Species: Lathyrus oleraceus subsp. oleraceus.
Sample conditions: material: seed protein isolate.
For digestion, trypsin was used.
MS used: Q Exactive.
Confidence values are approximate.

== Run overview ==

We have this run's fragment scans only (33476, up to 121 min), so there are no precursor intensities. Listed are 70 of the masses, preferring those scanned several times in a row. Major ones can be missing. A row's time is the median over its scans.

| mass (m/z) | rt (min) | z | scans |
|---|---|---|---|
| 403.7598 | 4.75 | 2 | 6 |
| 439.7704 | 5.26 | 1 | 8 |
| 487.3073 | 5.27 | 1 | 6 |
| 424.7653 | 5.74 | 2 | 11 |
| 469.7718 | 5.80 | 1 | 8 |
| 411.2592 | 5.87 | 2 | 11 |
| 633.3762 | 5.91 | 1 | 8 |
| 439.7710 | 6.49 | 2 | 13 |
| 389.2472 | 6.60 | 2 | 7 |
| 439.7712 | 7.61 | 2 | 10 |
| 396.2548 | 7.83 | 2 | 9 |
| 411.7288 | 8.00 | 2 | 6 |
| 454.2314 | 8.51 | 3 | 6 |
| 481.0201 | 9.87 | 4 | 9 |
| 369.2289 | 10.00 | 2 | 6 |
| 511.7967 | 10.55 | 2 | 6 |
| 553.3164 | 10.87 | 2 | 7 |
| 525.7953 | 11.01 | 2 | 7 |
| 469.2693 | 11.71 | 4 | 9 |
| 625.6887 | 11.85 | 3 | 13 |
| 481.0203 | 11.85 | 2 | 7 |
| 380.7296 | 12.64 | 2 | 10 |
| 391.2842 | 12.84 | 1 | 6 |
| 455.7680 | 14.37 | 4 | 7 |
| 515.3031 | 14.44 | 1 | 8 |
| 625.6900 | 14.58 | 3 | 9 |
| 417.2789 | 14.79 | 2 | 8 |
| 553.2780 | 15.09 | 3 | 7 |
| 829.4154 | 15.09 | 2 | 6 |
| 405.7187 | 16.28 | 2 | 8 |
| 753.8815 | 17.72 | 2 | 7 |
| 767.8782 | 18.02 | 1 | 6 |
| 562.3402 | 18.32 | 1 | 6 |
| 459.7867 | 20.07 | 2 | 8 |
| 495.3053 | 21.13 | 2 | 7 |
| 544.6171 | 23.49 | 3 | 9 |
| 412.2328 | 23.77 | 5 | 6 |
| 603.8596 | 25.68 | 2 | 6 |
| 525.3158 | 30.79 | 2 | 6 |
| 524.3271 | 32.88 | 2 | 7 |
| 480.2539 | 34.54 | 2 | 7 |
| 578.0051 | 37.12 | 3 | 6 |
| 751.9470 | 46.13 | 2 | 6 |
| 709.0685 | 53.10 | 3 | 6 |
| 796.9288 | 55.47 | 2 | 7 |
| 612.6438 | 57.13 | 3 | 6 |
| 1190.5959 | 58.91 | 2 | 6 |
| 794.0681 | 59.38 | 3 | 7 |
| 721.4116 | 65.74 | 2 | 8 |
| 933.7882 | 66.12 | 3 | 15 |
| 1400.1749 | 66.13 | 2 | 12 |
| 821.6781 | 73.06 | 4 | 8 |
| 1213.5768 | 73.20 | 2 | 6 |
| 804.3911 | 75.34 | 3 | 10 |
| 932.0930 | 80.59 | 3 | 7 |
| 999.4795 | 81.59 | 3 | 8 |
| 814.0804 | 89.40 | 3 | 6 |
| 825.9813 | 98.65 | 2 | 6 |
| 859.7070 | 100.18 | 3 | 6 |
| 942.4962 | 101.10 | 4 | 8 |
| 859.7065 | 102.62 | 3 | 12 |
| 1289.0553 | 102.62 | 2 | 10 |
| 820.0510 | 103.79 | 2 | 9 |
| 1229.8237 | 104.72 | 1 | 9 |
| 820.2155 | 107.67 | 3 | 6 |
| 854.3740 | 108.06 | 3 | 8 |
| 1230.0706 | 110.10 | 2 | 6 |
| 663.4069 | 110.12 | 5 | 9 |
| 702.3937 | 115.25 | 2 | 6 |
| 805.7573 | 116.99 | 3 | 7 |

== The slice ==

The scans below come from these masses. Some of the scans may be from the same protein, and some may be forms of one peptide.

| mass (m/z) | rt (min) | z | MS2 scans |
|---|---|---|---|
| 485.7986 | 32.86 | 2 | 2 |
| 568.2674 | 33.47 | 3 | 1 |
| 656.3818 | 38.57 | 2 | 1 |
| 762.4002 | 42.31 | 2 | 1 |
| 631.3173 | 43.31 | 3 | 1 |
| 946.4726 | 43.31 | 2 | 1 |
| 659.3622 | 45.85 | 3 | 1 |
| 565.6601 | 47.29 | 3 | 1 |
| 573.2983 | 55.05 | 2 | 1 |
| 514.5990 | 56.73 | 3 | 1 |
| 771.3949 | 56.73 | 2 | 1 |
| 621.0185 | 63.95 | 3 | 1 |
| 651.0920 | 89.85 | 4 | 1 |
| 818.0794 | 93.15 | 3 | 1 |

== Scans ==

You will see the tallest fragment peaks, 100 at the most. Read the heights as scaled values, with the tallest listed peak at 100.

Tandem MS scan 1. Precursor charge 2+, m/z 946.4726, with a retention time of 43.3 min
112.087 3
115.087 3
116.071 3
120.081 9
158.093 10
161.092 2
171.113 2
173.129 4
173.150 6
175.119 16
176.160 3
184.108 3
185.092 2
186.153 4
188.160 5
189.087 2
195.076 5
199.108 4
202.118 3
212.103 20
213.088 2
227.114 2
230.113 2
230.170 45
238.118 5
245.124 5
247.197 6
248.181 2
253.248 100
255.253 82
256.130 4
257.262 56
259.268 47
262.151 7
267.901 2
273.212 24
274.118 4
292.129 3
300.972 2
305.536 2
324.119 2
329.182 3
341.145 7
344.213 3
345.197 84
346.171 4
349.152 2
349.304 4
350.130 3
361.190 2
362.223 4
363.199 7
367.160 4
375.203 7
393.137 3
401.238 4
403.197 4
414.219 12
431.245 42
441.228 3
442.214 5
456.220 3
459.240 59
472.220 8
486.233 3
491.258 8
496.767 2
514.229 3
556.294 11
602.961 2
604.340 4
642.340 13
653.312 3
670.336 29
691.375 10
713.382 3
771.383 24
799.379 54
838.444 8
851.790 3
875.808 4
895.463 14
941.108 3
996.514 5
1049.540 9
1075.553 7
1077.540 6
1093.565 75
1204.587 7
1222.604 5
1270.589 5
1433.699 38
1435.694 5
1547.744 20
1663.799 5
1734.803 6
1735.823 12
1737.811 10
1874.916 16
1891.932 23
Peak labels: 112.087 = immonium R-NH3; 120.081 = immonium F; 158.093 = y1-NH3; 161.092 = internal TS-CO; 171.113 = internal PT-CO; 175.119 = y1; 184.108 = internal NP-CO; 189.087 = internal TS; 199.108 = internal PT; 202.118 = internal QT-CO; 212.103 = internal NP; 230.113 = internal QT; 230.170 = whole tag; 238.118 = internal PTG-H2O; 245.124 = y2-NH3; 256.130 = internal PTG; 262.151 = y2; 274.118 = internal GFS-H2O; 292.129 = internal GFS; 329.182 = internal SIQ; 341.145 = internal PNE; 345.197 = b1; 346.171 = y3-NH3; 363.199 = y3; 403.197 = internal PTGF; 431.245 = a2; 441.228 = b2-H2O; 442.214 = b2-NH3; 459.240 = b2; 491.258 = y4; 556.294 = b3; 604.340 = y5; 642.340 = a4; 653.312 = b4-NH3; 670.336 = b4; 691.375 = y6; 771.383 = a5; 799.379 = b5; 838.444 = y7; 895.463 = y8; 996.514 = y9; 1075.553 = y10-H2O; 1093.565 = y10; 1204.587 = y11-H2O; 1222.604 = y11; 1270.589 = b10-H2O; 1433.699 = y13; 1547.744 = y14; 1891.932 = p
ID: [TMT6plex]-DNPNEPTGFSIQTSR [99%]
Source protein: Pectinesterase (KIW84_076417, A0A9D4VWF3)

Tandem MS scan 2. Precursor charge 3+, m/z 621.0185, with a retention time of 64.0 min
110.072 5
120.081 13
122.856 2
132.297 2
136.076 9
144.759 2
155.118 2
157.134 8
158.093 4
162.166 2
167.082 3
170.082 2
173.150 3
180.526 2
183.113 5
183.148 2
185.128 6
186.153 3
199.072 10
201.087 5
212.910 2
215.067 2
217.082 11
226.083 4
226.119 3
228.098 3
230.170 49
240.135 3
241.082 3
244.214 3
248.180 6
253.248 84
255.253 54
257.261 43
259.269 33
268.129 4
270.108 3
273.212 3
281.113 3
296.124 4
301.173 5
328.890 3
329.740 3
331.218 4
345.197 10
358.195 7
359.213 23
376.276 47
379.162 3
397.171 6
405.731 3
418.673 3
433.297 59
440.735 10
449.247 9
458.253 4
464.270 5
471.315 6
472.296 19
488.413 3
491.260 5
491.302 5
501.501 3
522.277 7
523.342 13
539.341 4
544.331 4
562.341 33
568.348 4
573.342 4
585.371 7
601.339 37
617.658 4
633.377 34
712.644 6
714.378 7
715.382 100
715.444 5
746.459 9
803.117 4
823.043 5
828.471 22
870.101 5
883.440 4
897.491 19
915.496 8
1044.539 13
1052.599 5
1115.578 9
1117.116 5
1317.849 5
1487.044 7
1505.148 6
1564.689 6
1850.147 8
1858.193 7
Peak labels: 157.134 = internal AL-CO; 185.128 = internal AL; 199.072 = internal SE-H2O; 201.087 = internal EA; 217.082 = internal SE; 230.170 = whole tag; 331.218 = a1; 359.213 = b1; 376.276 = y1; 433.297 = y2; 472.296 = b2; 544.331 = y3-H2O; 562.341 = y3; 573.342 = a3; 601.339 = b3; 633.377 = y4; 715.382 = b4; 746.459 = y5; 828.471 = b5; 897.491 = b6-H2O; 915.496 = b6; 1044.539 = b7; 1115.578 = b8
ID: [TMT6plex]-EIENLSEALAEGK[TMT6plex] [99%]
Source protein: Uncharacterized protein (KIW84_066404, A0A9D4WJV5)

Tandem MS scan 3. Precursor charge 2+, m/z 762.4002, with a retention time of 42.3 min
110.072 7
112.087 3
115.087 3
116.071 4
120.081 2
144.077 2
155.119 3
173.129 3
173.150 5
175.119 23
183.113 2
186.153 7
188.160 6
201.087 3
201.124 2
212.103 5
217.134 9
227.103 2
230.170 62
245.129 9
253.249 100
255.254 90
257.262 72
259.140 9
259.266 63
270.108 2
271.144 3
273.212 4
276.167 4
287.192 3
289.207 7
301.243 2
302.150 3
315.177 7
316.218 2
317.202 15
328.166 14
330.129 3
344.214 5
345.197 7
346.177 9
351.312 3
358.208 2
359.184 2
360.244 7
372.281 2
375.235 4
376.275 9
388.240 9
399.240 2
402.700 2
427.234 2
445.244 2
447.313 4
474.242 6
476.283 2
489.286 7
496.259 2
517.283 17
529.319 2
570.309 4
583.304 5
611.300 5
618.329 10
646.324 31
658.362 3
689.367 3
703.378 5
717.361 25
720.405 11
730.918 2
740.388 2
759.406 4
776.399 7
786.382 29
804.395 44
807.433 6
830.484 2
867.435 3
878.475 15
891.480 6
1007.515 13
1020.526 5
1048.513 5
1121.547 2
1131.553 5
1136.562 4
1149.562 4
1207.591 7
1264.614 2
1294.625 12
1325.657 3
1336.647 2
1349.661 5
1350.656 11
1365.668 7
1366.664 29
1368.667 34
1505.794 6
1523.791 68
Peak labels: 112.087 = immonium R-NH3; 120.081 = immonium F; 175.119 = y1; 230.170 = whole tag; 259.140 = y2-NH3; 276.167 = y2; 289.207 = a1; 317.202 = b1; 328.166 = internal PFT-H2O; 330.129 = internal AEE; 346.177 = internal PFT; 358.208 = y3-NH3; 360.244 = a2; 375.235 = y3; 388.240 = b2; 445.244 = internal PFTV; 476.283 = y4; 489.286 = a3; 517.283 = b3; 618.329 = a4; 646.324 = b4; 689.367 = a5; 703.378 = y6-NH3; 717.361 = b5; 720.405 = y6; 776.399 = a6; 786.382 = b6-H2O; 804.395 = b6; 807.433 = y7; 878.475 = y8; 1007.515 = y9; 1020.526 = a8; 1048.513 = b8; 1131.553 = b9-H2O; 1136.562 = y10; 1149.562 = b9; 1207.591 = y11; 1523.791 = p
ID: [TMT6plex]-SAEEASPFTVTR [99%]
Source protein: Pectinesterase (KIW84_076417, A0A9D4VWF3)

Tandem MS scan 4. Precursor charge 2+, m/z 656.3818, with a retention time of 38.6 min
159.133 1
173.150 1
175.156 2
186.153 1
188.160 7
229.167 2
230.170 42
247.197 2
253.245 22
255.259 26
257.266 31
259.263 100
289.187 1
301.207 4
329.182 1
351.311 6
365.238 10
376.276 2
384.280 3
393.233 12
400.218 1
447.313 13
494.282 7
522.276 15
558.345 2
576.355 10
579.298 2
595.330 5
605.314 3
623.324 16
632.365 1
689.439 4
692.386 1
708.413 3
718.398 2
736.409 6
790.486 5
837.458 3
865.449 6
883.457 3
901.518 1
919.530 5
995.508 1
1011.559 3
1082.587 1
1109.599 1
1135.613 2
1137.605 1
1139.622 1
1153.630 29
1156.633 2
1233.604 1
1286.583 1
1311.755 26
Peak labels: 230.170 = whole tag; 365.238 = a1; 376.276 = y1; 393.233 = b1; 447.313 = y2; 494.282 = a2; 522.276 = b2; 595.330 = a3; 605.314 = b3-H2O; 623.324 = b3; 689.439 = y4; 790.486 = y5; 837.458 = a5; 865.449 = b5; 901.518 = y6-H2O; 919.530 = y6; 1311.755 = p
ID: [TMT6plex]-YETELAK[TMT6plex] [25%]; [TMT6plex]-YEETLAK[TMT6plex] [10%]
The order of two neighbouring residues is in doubt.

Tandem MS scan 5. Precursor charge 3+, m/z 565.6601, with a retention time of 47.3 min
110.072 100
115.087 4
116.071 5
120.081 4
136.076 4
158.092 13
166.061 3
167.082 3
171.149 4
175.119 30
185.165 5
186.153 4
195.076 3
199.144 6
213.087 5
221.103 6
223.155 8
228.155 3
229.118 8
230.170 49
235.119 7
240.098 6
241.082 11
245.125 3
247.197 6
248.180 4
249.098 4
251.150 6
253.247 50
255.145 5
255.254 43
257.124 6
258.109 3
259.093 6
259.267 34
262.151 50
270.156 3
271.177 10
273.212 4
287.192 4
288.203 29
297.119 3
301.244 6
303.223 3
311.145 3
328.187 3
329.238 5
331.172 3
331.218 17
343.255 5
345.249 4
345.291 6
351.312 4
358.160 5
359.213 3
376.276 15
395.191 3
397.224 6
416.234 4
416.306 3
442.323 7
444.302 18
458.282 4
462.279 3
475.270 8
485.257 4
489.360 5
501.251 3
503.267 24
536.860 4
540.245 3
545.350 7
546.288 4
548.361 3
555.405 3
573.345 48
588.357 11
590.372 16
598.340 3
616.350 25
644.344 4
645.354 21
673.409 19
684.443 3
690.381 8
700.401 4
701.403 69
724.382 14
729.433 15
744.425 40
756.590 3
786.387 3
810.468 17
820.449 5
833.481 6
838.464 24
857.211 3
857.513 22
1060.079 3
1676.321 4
Peak labels: 110.072 = immonium H; 158.092 = y1-NH3; 171.149 = internal VV-CO; 175.119 = y1; 199.144 = internal VV; 223.155 = internal HL-CO; 229.118 = internal VE; 230.170 = whole tag; 240.098 = internal EQ-H2O; 241.082 = internal EE-H2O; 251.150 = internal HL; 258.109 = internal EQ; 259.093 = internal EE; 271.177 = y2-NH3; 288.203 = y2; 303.223 = a1; 328.187 = internal VVE; 331.218 = b1; 358.160 = internal VEE; 416.306 = a2; 444.302 = b2; 545.350 = a3; 546.288 = y4; 573.345 = b3; 645.354 = y5; 673.409 = a4; 701.403 = b4; 744.425 = y6; 810.468 = a5; 820.449 = b5-H2O; 838.464 = b5; 857.513 = y7
ID: [TMT6plex]-TLEQHLVVEEIR [99%]
Source protein: Uncharacterized protein (KIW84_066404, A0A9D4WJV5)

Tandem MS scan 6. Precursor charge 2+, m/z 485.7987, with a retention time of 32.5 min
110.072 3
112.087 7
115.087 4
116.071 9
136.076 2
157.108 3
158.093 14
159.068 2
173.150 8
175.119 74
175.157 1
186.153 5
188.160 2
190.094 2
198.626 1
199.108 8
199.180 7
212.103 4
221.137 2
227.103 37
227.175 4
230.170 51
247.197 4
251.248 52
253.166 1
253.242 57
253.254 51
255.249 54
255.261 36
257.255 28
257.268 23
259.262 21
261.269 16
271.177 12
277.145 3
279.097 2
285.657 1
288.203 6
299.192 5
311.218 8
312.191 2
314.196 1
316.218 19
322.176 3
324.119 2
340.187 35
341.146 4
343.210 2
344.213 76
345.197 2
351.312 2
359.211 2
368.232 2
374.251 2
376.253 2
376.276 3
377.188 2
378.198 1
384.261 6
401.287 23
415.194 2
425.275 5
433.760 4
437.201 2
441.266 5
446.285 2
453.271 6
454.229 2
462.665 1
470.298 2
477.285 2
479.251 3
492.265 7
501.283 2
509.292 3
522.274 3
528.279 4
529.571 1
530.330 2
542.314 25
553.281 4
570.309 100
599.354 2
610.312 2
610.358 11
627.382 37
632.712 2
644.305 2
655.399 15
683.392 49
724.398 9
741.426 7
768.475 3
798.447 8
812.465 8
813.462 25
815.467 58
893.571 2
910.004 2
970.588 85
Peak labels: nothing assigned
ID: no peptide assigned

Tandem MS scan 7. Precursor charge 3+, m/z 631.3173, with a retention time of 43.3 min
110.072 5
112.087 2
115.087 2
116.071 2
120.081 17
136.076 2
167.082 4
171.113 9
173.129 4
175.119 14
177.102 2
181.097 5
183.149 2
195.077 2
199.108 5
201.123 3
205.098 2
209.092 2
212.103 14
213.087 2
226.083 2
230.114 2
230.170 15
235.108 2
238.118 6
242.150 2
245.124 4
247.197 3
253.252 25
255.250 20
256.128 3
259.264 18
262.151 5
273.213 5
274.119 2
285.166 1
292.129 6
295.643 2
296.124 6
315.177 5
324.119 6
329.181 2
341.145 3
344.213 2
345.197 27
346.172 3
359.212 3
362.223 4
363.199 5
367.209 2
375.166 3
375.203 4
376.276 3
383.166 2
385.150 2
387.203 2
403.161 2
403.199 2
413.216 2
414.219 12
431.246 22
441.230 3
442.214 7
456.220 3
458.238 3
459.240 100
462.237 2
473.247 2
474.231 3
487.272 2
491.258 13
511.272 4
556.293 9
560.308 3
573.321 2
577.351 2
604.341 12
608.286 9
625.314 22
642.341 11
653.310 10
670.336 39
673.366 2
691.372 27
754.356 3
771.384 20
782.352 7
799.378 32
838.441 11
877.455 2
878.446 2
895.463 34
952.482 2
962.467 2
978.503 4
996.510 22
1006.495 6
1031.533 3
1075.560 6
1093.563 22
Same neutral mass as scan 1, in a different charge state and at about the same time. Shared peaks include that scan's y3, y4, y5, y6, y7, y8, y9 and y10.
Peak labels: 112.087 = immonium R-NH3; 120.081 = immonium F; 171.113 = internal PT-CO; 173.129 = internal SI-CO; 175.119 = y1; 177.102 = internal GF-CO; 181.097 = internal PT-H2O; 199.108 = internal PT; 201.123 = internal SI; 205.098 = internal GF; 212.103 = internal NP; 230.114 = internal QT; 230.170 = whole tag; 235.108 = internal FS; 238.118 = internal PTG-H2O; 242.150 = internal IQ; 245.124 = y2-NH3; 256.128 = internal PTG; 262.151 = y2; 274.119 = internal GFS-H2O; 292.129 = internal GFS; 329.181 = internal SIQ; 341.145 = internal PNE; 345.197 = b1; 346.172 = y3-NH3; 363.199 = y3; 403.199 = internal PTGF; 431.246 = a2; 441.230 = b2-H2O; 442.214 = b2-NH3; 459.240 = b2; 473.247 = y4-H2O; 474.231 = y4-NH3; 491.258 = y4; 556.293 = b3; 604.341 = y5; 625.314 = p-H2O(3+); 642.341 = a4; 653.310 = b4-NH3; 670.336 = b4; 673.366 = y6-H2O; 691.372 = y6; 771.384 = a5; 782.352 = b5-NH3; 799.378 = b5; 838.441 = y7; 877.455 = y8-H2O; 895.463 = y8; 978.503 = y9-H2O; 996.510 = y9; 1075.560 = y10-H2O; 1093.563 = y10
ID: [TMT6plex]-DNPNEPTGFSIQTSR [99%]
Source protein: Pectinesterase (KIW84_076417, A0A9D4VWF3)

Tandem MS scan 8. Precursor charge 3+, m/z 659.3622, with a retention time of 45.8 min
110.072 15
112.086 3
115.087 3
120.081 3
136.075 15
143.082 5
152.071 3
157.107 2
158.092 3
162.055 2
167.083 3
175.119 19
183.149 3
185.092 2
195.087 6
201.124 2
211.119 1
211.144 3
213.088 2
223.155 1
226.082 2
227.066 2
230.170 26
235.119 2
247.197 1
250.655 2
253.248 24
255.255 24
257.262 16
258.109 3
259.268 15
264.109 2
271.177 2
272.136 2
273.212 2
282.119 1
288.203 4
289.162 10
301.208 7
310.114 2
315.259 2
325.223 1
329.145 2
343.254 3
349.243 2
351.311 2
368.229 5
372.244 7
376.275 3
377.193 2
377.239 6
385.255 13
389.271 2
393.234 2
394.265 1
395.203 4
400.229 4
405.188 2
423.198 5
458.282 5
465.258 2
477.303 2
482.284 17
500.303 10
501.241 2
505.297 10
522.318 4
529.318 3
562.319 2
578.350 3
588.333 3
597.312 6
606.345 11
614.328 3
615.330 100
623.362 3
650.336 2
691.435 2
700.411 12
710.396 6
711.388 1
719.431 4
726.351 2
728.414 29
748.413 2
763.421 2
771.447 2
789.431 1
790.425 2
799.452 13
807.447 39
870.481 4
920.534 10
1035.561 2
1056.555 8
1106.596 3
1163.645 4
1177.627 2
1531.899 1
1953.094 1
Peak labels: 110.072 = immonium H; 112.086 = immonium R-NH3; 115.087 = internal AA-CO; 143.082 = internal AA; 157.107 = y1-H2O; 158.092 = y1-NH3; 167.083 = internal PS-H2O; 175.119 = y1; 183.149 = internal LP-CO; 185.092 = internal PS; 211.144 = internal LP; 230.170 = whole tag; 235.119 = internal HP; 258.109 = internal AAD; 271.177 = y2-NH3; 273.212 = a1; 288.203 = y2; 301.208 = b1; 329.145 = internal AAAD; 368.229 = y3-NH3; 372.244 = b2; 385.255 = y3; 423.198 = internal PSTH; 500.303 = b3; 522.318 = y4; 615.330 = b4; 623.362 = y5; 710.396 = y6; 711.388 = b5-NH3; 728.414 = b5; 789.431 = y7-H2O; 790.425 = y7-NH3; 799.452 = b6; 807.447 = y7; 870.481 = b7; 920.534 = y8; 1035.561 = y9; 1056.555 = b9; 1106.596 = y10; 1177.627 = y11
ID: [TMT6plex]-AAQDIAAADLPSTHPIR [99%]
Source protein: 14-3-3-like protein B (KIW84_051569, A0A9D5AG37)

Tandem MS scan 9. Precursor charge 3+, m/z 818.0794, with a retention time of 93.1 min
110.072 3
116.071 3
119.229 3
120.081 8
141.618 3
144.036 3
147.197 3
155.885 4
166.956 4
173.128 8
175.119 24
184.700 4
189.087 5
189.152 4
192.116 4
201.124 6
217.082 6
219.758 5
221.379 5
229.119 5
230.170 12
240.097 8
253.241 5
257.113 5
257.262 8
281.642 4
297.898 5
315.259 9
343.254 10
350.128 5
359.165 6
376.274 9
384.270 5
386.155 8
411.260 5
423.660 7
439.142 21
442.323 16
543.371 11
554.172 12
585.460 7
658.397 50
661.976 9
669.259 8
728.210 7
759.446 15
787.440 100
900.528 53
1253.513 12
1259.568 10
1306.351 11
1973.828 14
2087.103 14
Peak labels: 173.128 = internal VT-CO; 175.119 = y1; 189.087 = internal TD-CO; 201.124 = internal VT; 217.082 = internal TD; 229.119 = internal ID; 230.170 = whole tag; 315.259 = a1; 343.254 = b1; 439.142 = y3; 442.323 = b2; 543.371 = b3; 554.172 = y4; 658.397 = b4; 759.446 = a5; 787.440 = b5; 900.528 = b6; 1253.513 = y10
ID: [+229.1629]-IVTDELVSLSEQELIDC[+45.9877]DR [90%]
Source protein: Cysteine protease rd21b (KIW84_051436, A0A9D4WK53)

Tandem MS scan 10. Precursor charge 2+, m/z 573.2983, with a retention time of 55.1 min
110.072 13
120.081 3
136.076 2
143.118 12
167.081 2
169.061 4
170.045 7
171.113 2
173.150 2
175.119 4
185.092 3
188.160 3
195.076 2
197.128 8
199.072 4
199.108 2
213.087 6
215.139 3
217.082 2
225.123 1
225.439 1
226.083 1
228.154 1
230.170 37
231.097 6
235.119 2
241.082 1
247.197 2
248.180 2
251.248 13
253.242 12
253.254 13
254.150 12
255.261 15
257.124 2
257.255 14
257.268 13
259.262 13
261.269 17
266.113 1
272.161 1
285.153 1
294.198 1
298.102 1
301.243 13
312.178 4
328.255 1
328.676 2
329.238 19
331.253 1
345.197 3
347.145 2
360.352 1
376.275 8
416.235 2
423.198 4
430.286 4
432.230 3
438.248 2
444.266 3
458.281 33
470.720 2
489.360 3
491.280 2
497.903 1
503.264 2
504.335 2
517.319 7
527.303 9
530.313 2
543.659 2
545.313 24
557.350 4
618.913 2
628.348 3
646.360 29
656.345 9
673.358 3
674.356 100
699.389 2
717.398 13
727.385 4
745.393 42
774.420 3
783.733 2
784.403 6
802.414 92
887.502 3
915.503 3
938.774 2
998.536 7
Peak labels: nothing assigned
ID: no confident match

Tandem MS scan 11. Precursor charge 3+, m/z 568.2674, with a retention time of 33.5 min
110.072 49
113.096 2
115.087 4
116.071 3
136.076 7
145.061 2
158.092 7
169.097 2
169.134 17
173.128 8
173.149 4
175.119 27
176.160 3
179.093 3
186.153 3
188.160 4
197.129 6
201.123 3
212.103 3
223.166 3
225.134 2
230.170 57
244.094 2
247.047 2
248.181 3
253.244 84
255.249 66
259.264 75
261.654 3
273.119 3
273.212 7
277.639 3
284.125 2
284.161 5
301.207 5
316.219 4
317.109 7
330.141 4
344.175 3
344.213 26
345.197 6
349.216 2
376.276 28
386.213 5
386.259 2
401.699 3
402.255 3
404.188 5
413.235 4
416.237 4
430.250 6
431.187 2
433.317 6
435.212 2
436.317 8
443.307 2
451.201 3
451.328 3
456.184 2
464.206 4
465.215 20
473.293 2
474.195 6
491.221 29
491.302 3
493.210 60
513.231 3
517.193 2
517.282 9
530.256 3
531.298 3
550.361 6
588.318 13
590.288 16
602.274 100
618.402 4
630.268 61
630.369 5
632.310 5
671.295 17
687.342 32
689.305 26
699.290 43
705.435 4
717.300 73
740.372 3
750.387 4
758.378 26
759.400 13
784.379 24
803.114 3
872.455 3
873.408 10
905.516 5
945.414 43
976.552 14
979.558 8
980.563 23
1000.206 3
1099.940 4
Peak labels: 110.072 = immonium H; 145.061 = internal SG; 158.092 = y1-NH3; 169.097 = internal AP; 169.134 = internal PV-CO; 173.128 = internal SI-CO; 175.119 = y1; 197.129 = internal PV; 201.123 = internal SI; 230.170 = whole tag; 273.119 = y2-NH3; 284.125 = internal DAP; 284.161 = internal PVS; 316.219 = a1; 317.109 = internal SGGD; 330.141 = y3-NH3; 344.175 = y7(2+); 344.213 = b1; 404.188 = y4; 464.206 = b6-H2O(2+); 465.215 = a2; 474.195 = y5-NH3; 491.221 = y5; 493.210 = b2; 513.231 = internal PVSGGD; 590.288 = y6; 602.274 = a3; 630.268 = b3; 687.342 = y7; 689.305 = a4; 699.290 = b4-H2O; 717.300 = b4; 740.372 = y8-H2O; 758.378 = y8; 873.408 = y9; 945.414 = b6
ID: [+229.1629]-NC[+45.9877]HSIDAPVSGGDR [90%]
Source protein: 3-hydroxyisobutyrate dehydrogenase-like 1, mitochondrial (KIW84_070474, A0A9D4VGU5)

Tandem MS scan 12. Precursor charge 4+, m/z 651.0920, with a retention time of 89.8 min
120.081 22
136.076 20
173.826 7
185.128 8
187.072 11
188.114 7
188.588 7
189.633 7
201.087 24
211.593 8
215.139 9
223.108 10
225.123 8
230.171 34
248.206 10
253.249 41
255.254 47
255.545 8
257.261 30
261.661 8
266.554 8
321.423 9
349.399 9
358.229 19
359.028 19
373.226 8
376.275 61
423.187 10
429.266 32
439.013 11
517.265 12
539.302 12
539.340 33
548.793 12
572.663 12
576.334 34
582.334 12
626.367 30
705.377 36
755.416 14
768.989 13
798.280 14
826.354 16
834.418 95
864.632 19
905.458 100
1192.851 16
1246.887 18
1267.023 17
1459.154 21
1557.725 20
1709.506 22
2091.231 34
Peak labels: 120.081 = immonium F; 136.076 = immonium Y; 185.128 = internal AI; 187.072 = internal GE; 201.087 = internal EA; 215.139 = internal TL; 230.171 = whole tag; 261.661 = y2-NH3(2+); 358.229 = b1; 376.275 = y1; 429.266 = b2; 539.340 = y2; 576.334 = b3; 626.367 = y3; 705.377 = b4; 755.416 = y4; 834.418 = b5; 905.458 = b6
ID: [TMT6plex]-QAFEEAIAELDTLGEESYK[TMT6plex] [99%]
Source protein: 14-3-3-like protein B (KIW84_051569, A0A9D5AG37)

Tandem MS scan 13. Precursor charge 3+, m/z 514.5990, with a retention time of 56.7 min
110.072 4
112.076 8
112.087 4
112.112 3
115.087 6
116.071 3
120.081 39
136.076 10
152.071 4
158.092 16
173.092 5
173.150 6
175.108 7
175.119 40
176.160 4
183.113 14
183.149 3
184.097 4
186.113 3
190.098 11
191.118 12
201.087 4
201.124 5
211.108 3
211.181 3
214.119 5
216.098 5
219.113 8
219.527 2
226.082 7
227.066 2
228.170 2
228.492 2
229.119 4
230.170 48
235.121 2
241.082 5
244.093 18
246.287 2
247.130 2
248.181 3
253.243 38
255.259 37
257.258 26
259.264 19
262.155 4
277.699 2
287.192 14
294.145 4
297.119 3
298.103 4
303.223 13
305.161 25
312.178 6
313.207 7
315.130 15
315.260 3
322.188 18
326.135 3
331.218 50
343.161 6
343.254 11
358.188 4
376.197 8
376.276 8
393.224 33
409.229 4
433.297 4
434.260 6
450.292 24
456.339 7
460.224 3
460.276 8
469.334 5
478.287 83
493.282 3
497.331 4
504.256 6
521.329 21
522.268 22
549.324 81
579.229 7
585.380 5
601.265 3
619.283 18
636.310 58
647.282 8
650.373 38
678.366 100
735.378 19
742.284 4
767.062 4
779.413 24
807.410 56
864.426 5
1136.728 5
Peak labels: 112.087 = immonium R-NH3; 120.081 = immonium F; 158.092 = y1-NH3; 173.092 = internal AE-CO; 175.119 = y1; 191.118 = internal FA-CO; 201.087 = internal AE; 201.124 = internal EV-CO; 211.108 = internal EV-H2O; 214.119 = internal VN; 216.098 = internal NE-CO; 219.113 = internal FA; 226.082 = internal NE-H2O; 229.119 = internal EV; 230.170 = whole tag; 244.093 = internal NE; 297.119 = internal NEA-H2O; 303.223 = a1; 305.161 = y2-NH3; 315.130 = internal NEA; 322.188 = y2; 331.218 = b1; 343.161 = internal EVN; 376.197 = y3-NH3; 393.224 = y3; 450.292 = a2; 460.276 = b2-H2O; 478.287 = b2; 504.256 = y4-H2O; 521.329 = a3; 522.268 = y4; 549.324 = b3; 619.283 = y5-NH3; 636.310 = y5; 650.373 = a4; 678.366 = b4; 735.378 = y6; 779.413 = a5; 807.410 = b5; 864.426 = y7
ID: [TMT6plex]-TFAEEVNEAFR [99%]
Source protein: Glyceraldehyde-3-phosphate dehydrogenase A, chloroplastic (GAPA, P12858)

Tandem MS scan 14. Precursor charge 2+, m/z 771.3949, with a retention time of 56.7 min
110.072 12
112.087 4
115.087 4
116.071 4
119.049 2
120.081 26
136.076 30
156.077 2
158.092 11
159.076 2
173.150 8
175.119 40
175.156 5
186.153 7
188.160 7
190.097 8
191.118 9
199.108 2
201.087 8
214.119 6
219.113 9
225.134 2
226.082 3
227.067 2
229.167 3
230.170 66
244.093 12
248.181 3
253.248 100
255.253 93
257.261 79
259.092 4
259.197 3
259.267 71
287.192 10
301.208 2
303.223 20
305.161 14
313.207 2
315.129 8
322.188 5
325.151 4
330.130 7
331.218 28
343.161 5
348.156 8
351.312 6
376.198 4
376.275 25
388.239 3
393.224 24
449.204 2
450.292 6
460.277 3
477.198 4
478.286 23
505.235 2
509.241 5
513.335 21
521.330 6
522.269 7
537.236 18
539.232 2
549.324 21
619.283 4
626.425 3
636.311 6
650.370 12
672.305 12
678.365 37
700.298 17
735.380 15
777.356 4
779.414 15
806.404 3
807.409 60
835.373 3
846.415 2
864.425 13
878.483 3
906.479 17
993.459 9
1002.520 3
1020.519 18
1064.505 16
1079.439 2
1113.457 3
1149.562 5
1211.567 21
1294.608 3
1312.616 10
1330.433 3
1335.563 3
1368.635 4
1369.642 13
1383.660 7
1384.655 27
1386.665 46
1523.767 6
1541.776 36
Same neutral mass as scan 13, in a different charge state and at about the same time. Recurring here: scan 13's b5, y1, y2, y3, y4, y5, y6 and y7.
Peak labels: 112.087 = immonium R-NH3; 120.081 = immonium F; 158.092 = y1-NH3; 175.119 = y1; 230.170 = whole tag; 303.223 = a1; 305.161 = y2-NH3; 315.129 = internal NEA; 322.188 = y2; 325.151 = internal EVN-H2O; 330.130 = internal AEE; 331.218 = b1; 343.161 = internal EVN; 348.156 = internal FAE; 376.198 = y3-NH3; 393.224 = y3; 450.292 = a2; 460.277 = b2-H2O; 477.198 = internal FAEE; 478.286 = b2; 505.235 = y4-NH3; 521.330 = a3; 522.269 = y4; 549.324 = b3; 619.283 = y5-NH3; 636.311 = y5; 650.370 = a4; 678.365 = b4; 735.380 = y6; 779.414 = a5; 807.409 = b5; 846.415 = y7-H2O; 864.425 = y7; 878.483 = a6; 906.479 = b6; 993.459 = y8; 1020.519 = b7; 1064.505 = y9; 1149.562 = b8; 1211.567 = y10; 1541.776 = p
ID: [TMT6plex]-TFAEEVNEAFR [99%]
Source protein: Glyceraldehyde-3-phosphate dehydrogenase A, chloroplastic (GAPA, P12858)

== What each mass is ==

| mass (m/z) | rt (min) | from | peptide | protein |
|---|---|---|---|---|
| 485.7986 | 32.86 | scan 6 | no label | - |
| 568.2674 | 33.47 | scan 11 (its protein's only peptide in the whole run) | [+229.1629]-NC[+45.9877]HSIDAPVSGGDR | 3-hydroxyisobutyrate dehydrogenase-like 1, mitochondrial (A0A9D4VGU5) (rests on one peptide) |
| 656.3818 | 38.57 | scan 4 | [TMT6plex]-YETELAK[TMT6plex] (only a guess) | - |
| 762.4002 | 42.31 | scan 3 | [TMT6plex]-SAEEASPFTVTR | Pectinesterase (A0A9D4VWF3) |
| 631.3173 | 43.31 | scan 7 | [TMT6plex]-DNPNEPTGFSIQTSR | Pectinesterase (A0A9D4VWF3) |
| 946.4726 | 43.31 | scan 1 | [TMT6plex]-DNPNEPTGFSIQTSR | Pectinesterase (A0A9D4VWF3) |
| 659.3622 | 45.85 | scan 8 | [TMT6plex]-AAQDIAAADLPSTHPIR | 14-3-3-like protein B (A0A9D5AG37) |
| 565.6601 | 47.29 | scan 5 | [TMT6plex]-TLEQHLVVEEIR | Uncharacterized protein (A0A9D4WJV5) |
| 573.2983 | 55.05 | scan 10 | no label | - |
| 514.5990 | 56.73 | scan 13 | [TMT6plex]-TFAEEVNEAFR | GAPA |
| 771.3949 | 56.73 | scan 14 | [TMT6plex]-TFAEEVNEAFR | GAPA |
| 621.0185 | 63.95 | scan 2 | [TMT6plex]-EIENLSEALAEGK[TMT6plex] | Uncharacterized protein (A0A9D4WJV5) |
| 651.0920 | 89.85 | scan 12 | [TMT6plex]-QAFEEAIAELDTLGEESYK[TMT6plex] | 14-3-3-like protein B (A0A9D5AG37) |
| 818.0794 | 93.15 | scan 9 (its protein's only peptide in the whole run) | [+229.1629]-IVTDELVSLSEQELIDC[+45.9877]DR | Cysteine protease rd21b (A0A9D4WK53) (rests on one peptide) |

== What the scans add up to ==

- Scans 1, 3 and 7: 2 peptides of Pectinesterase (KIW84_076417, A0A9D4VWF3). These scans cover residues 362-376 and 460-471 of its 490 residues.
- Scans 2 and 5: 2 peptides of Uncharacterized protein (KIW84_066404, A0A9D4WJV5). These scans cover residues 91-103 and 106-117 of its 682 residues.
- Scans 8 and 12: 2 peptides of 14-3-3-like protein B (KIW84_051569, A0A9D5AG37). These scans cover residues 176-192 and 219-237 of its 264 residues.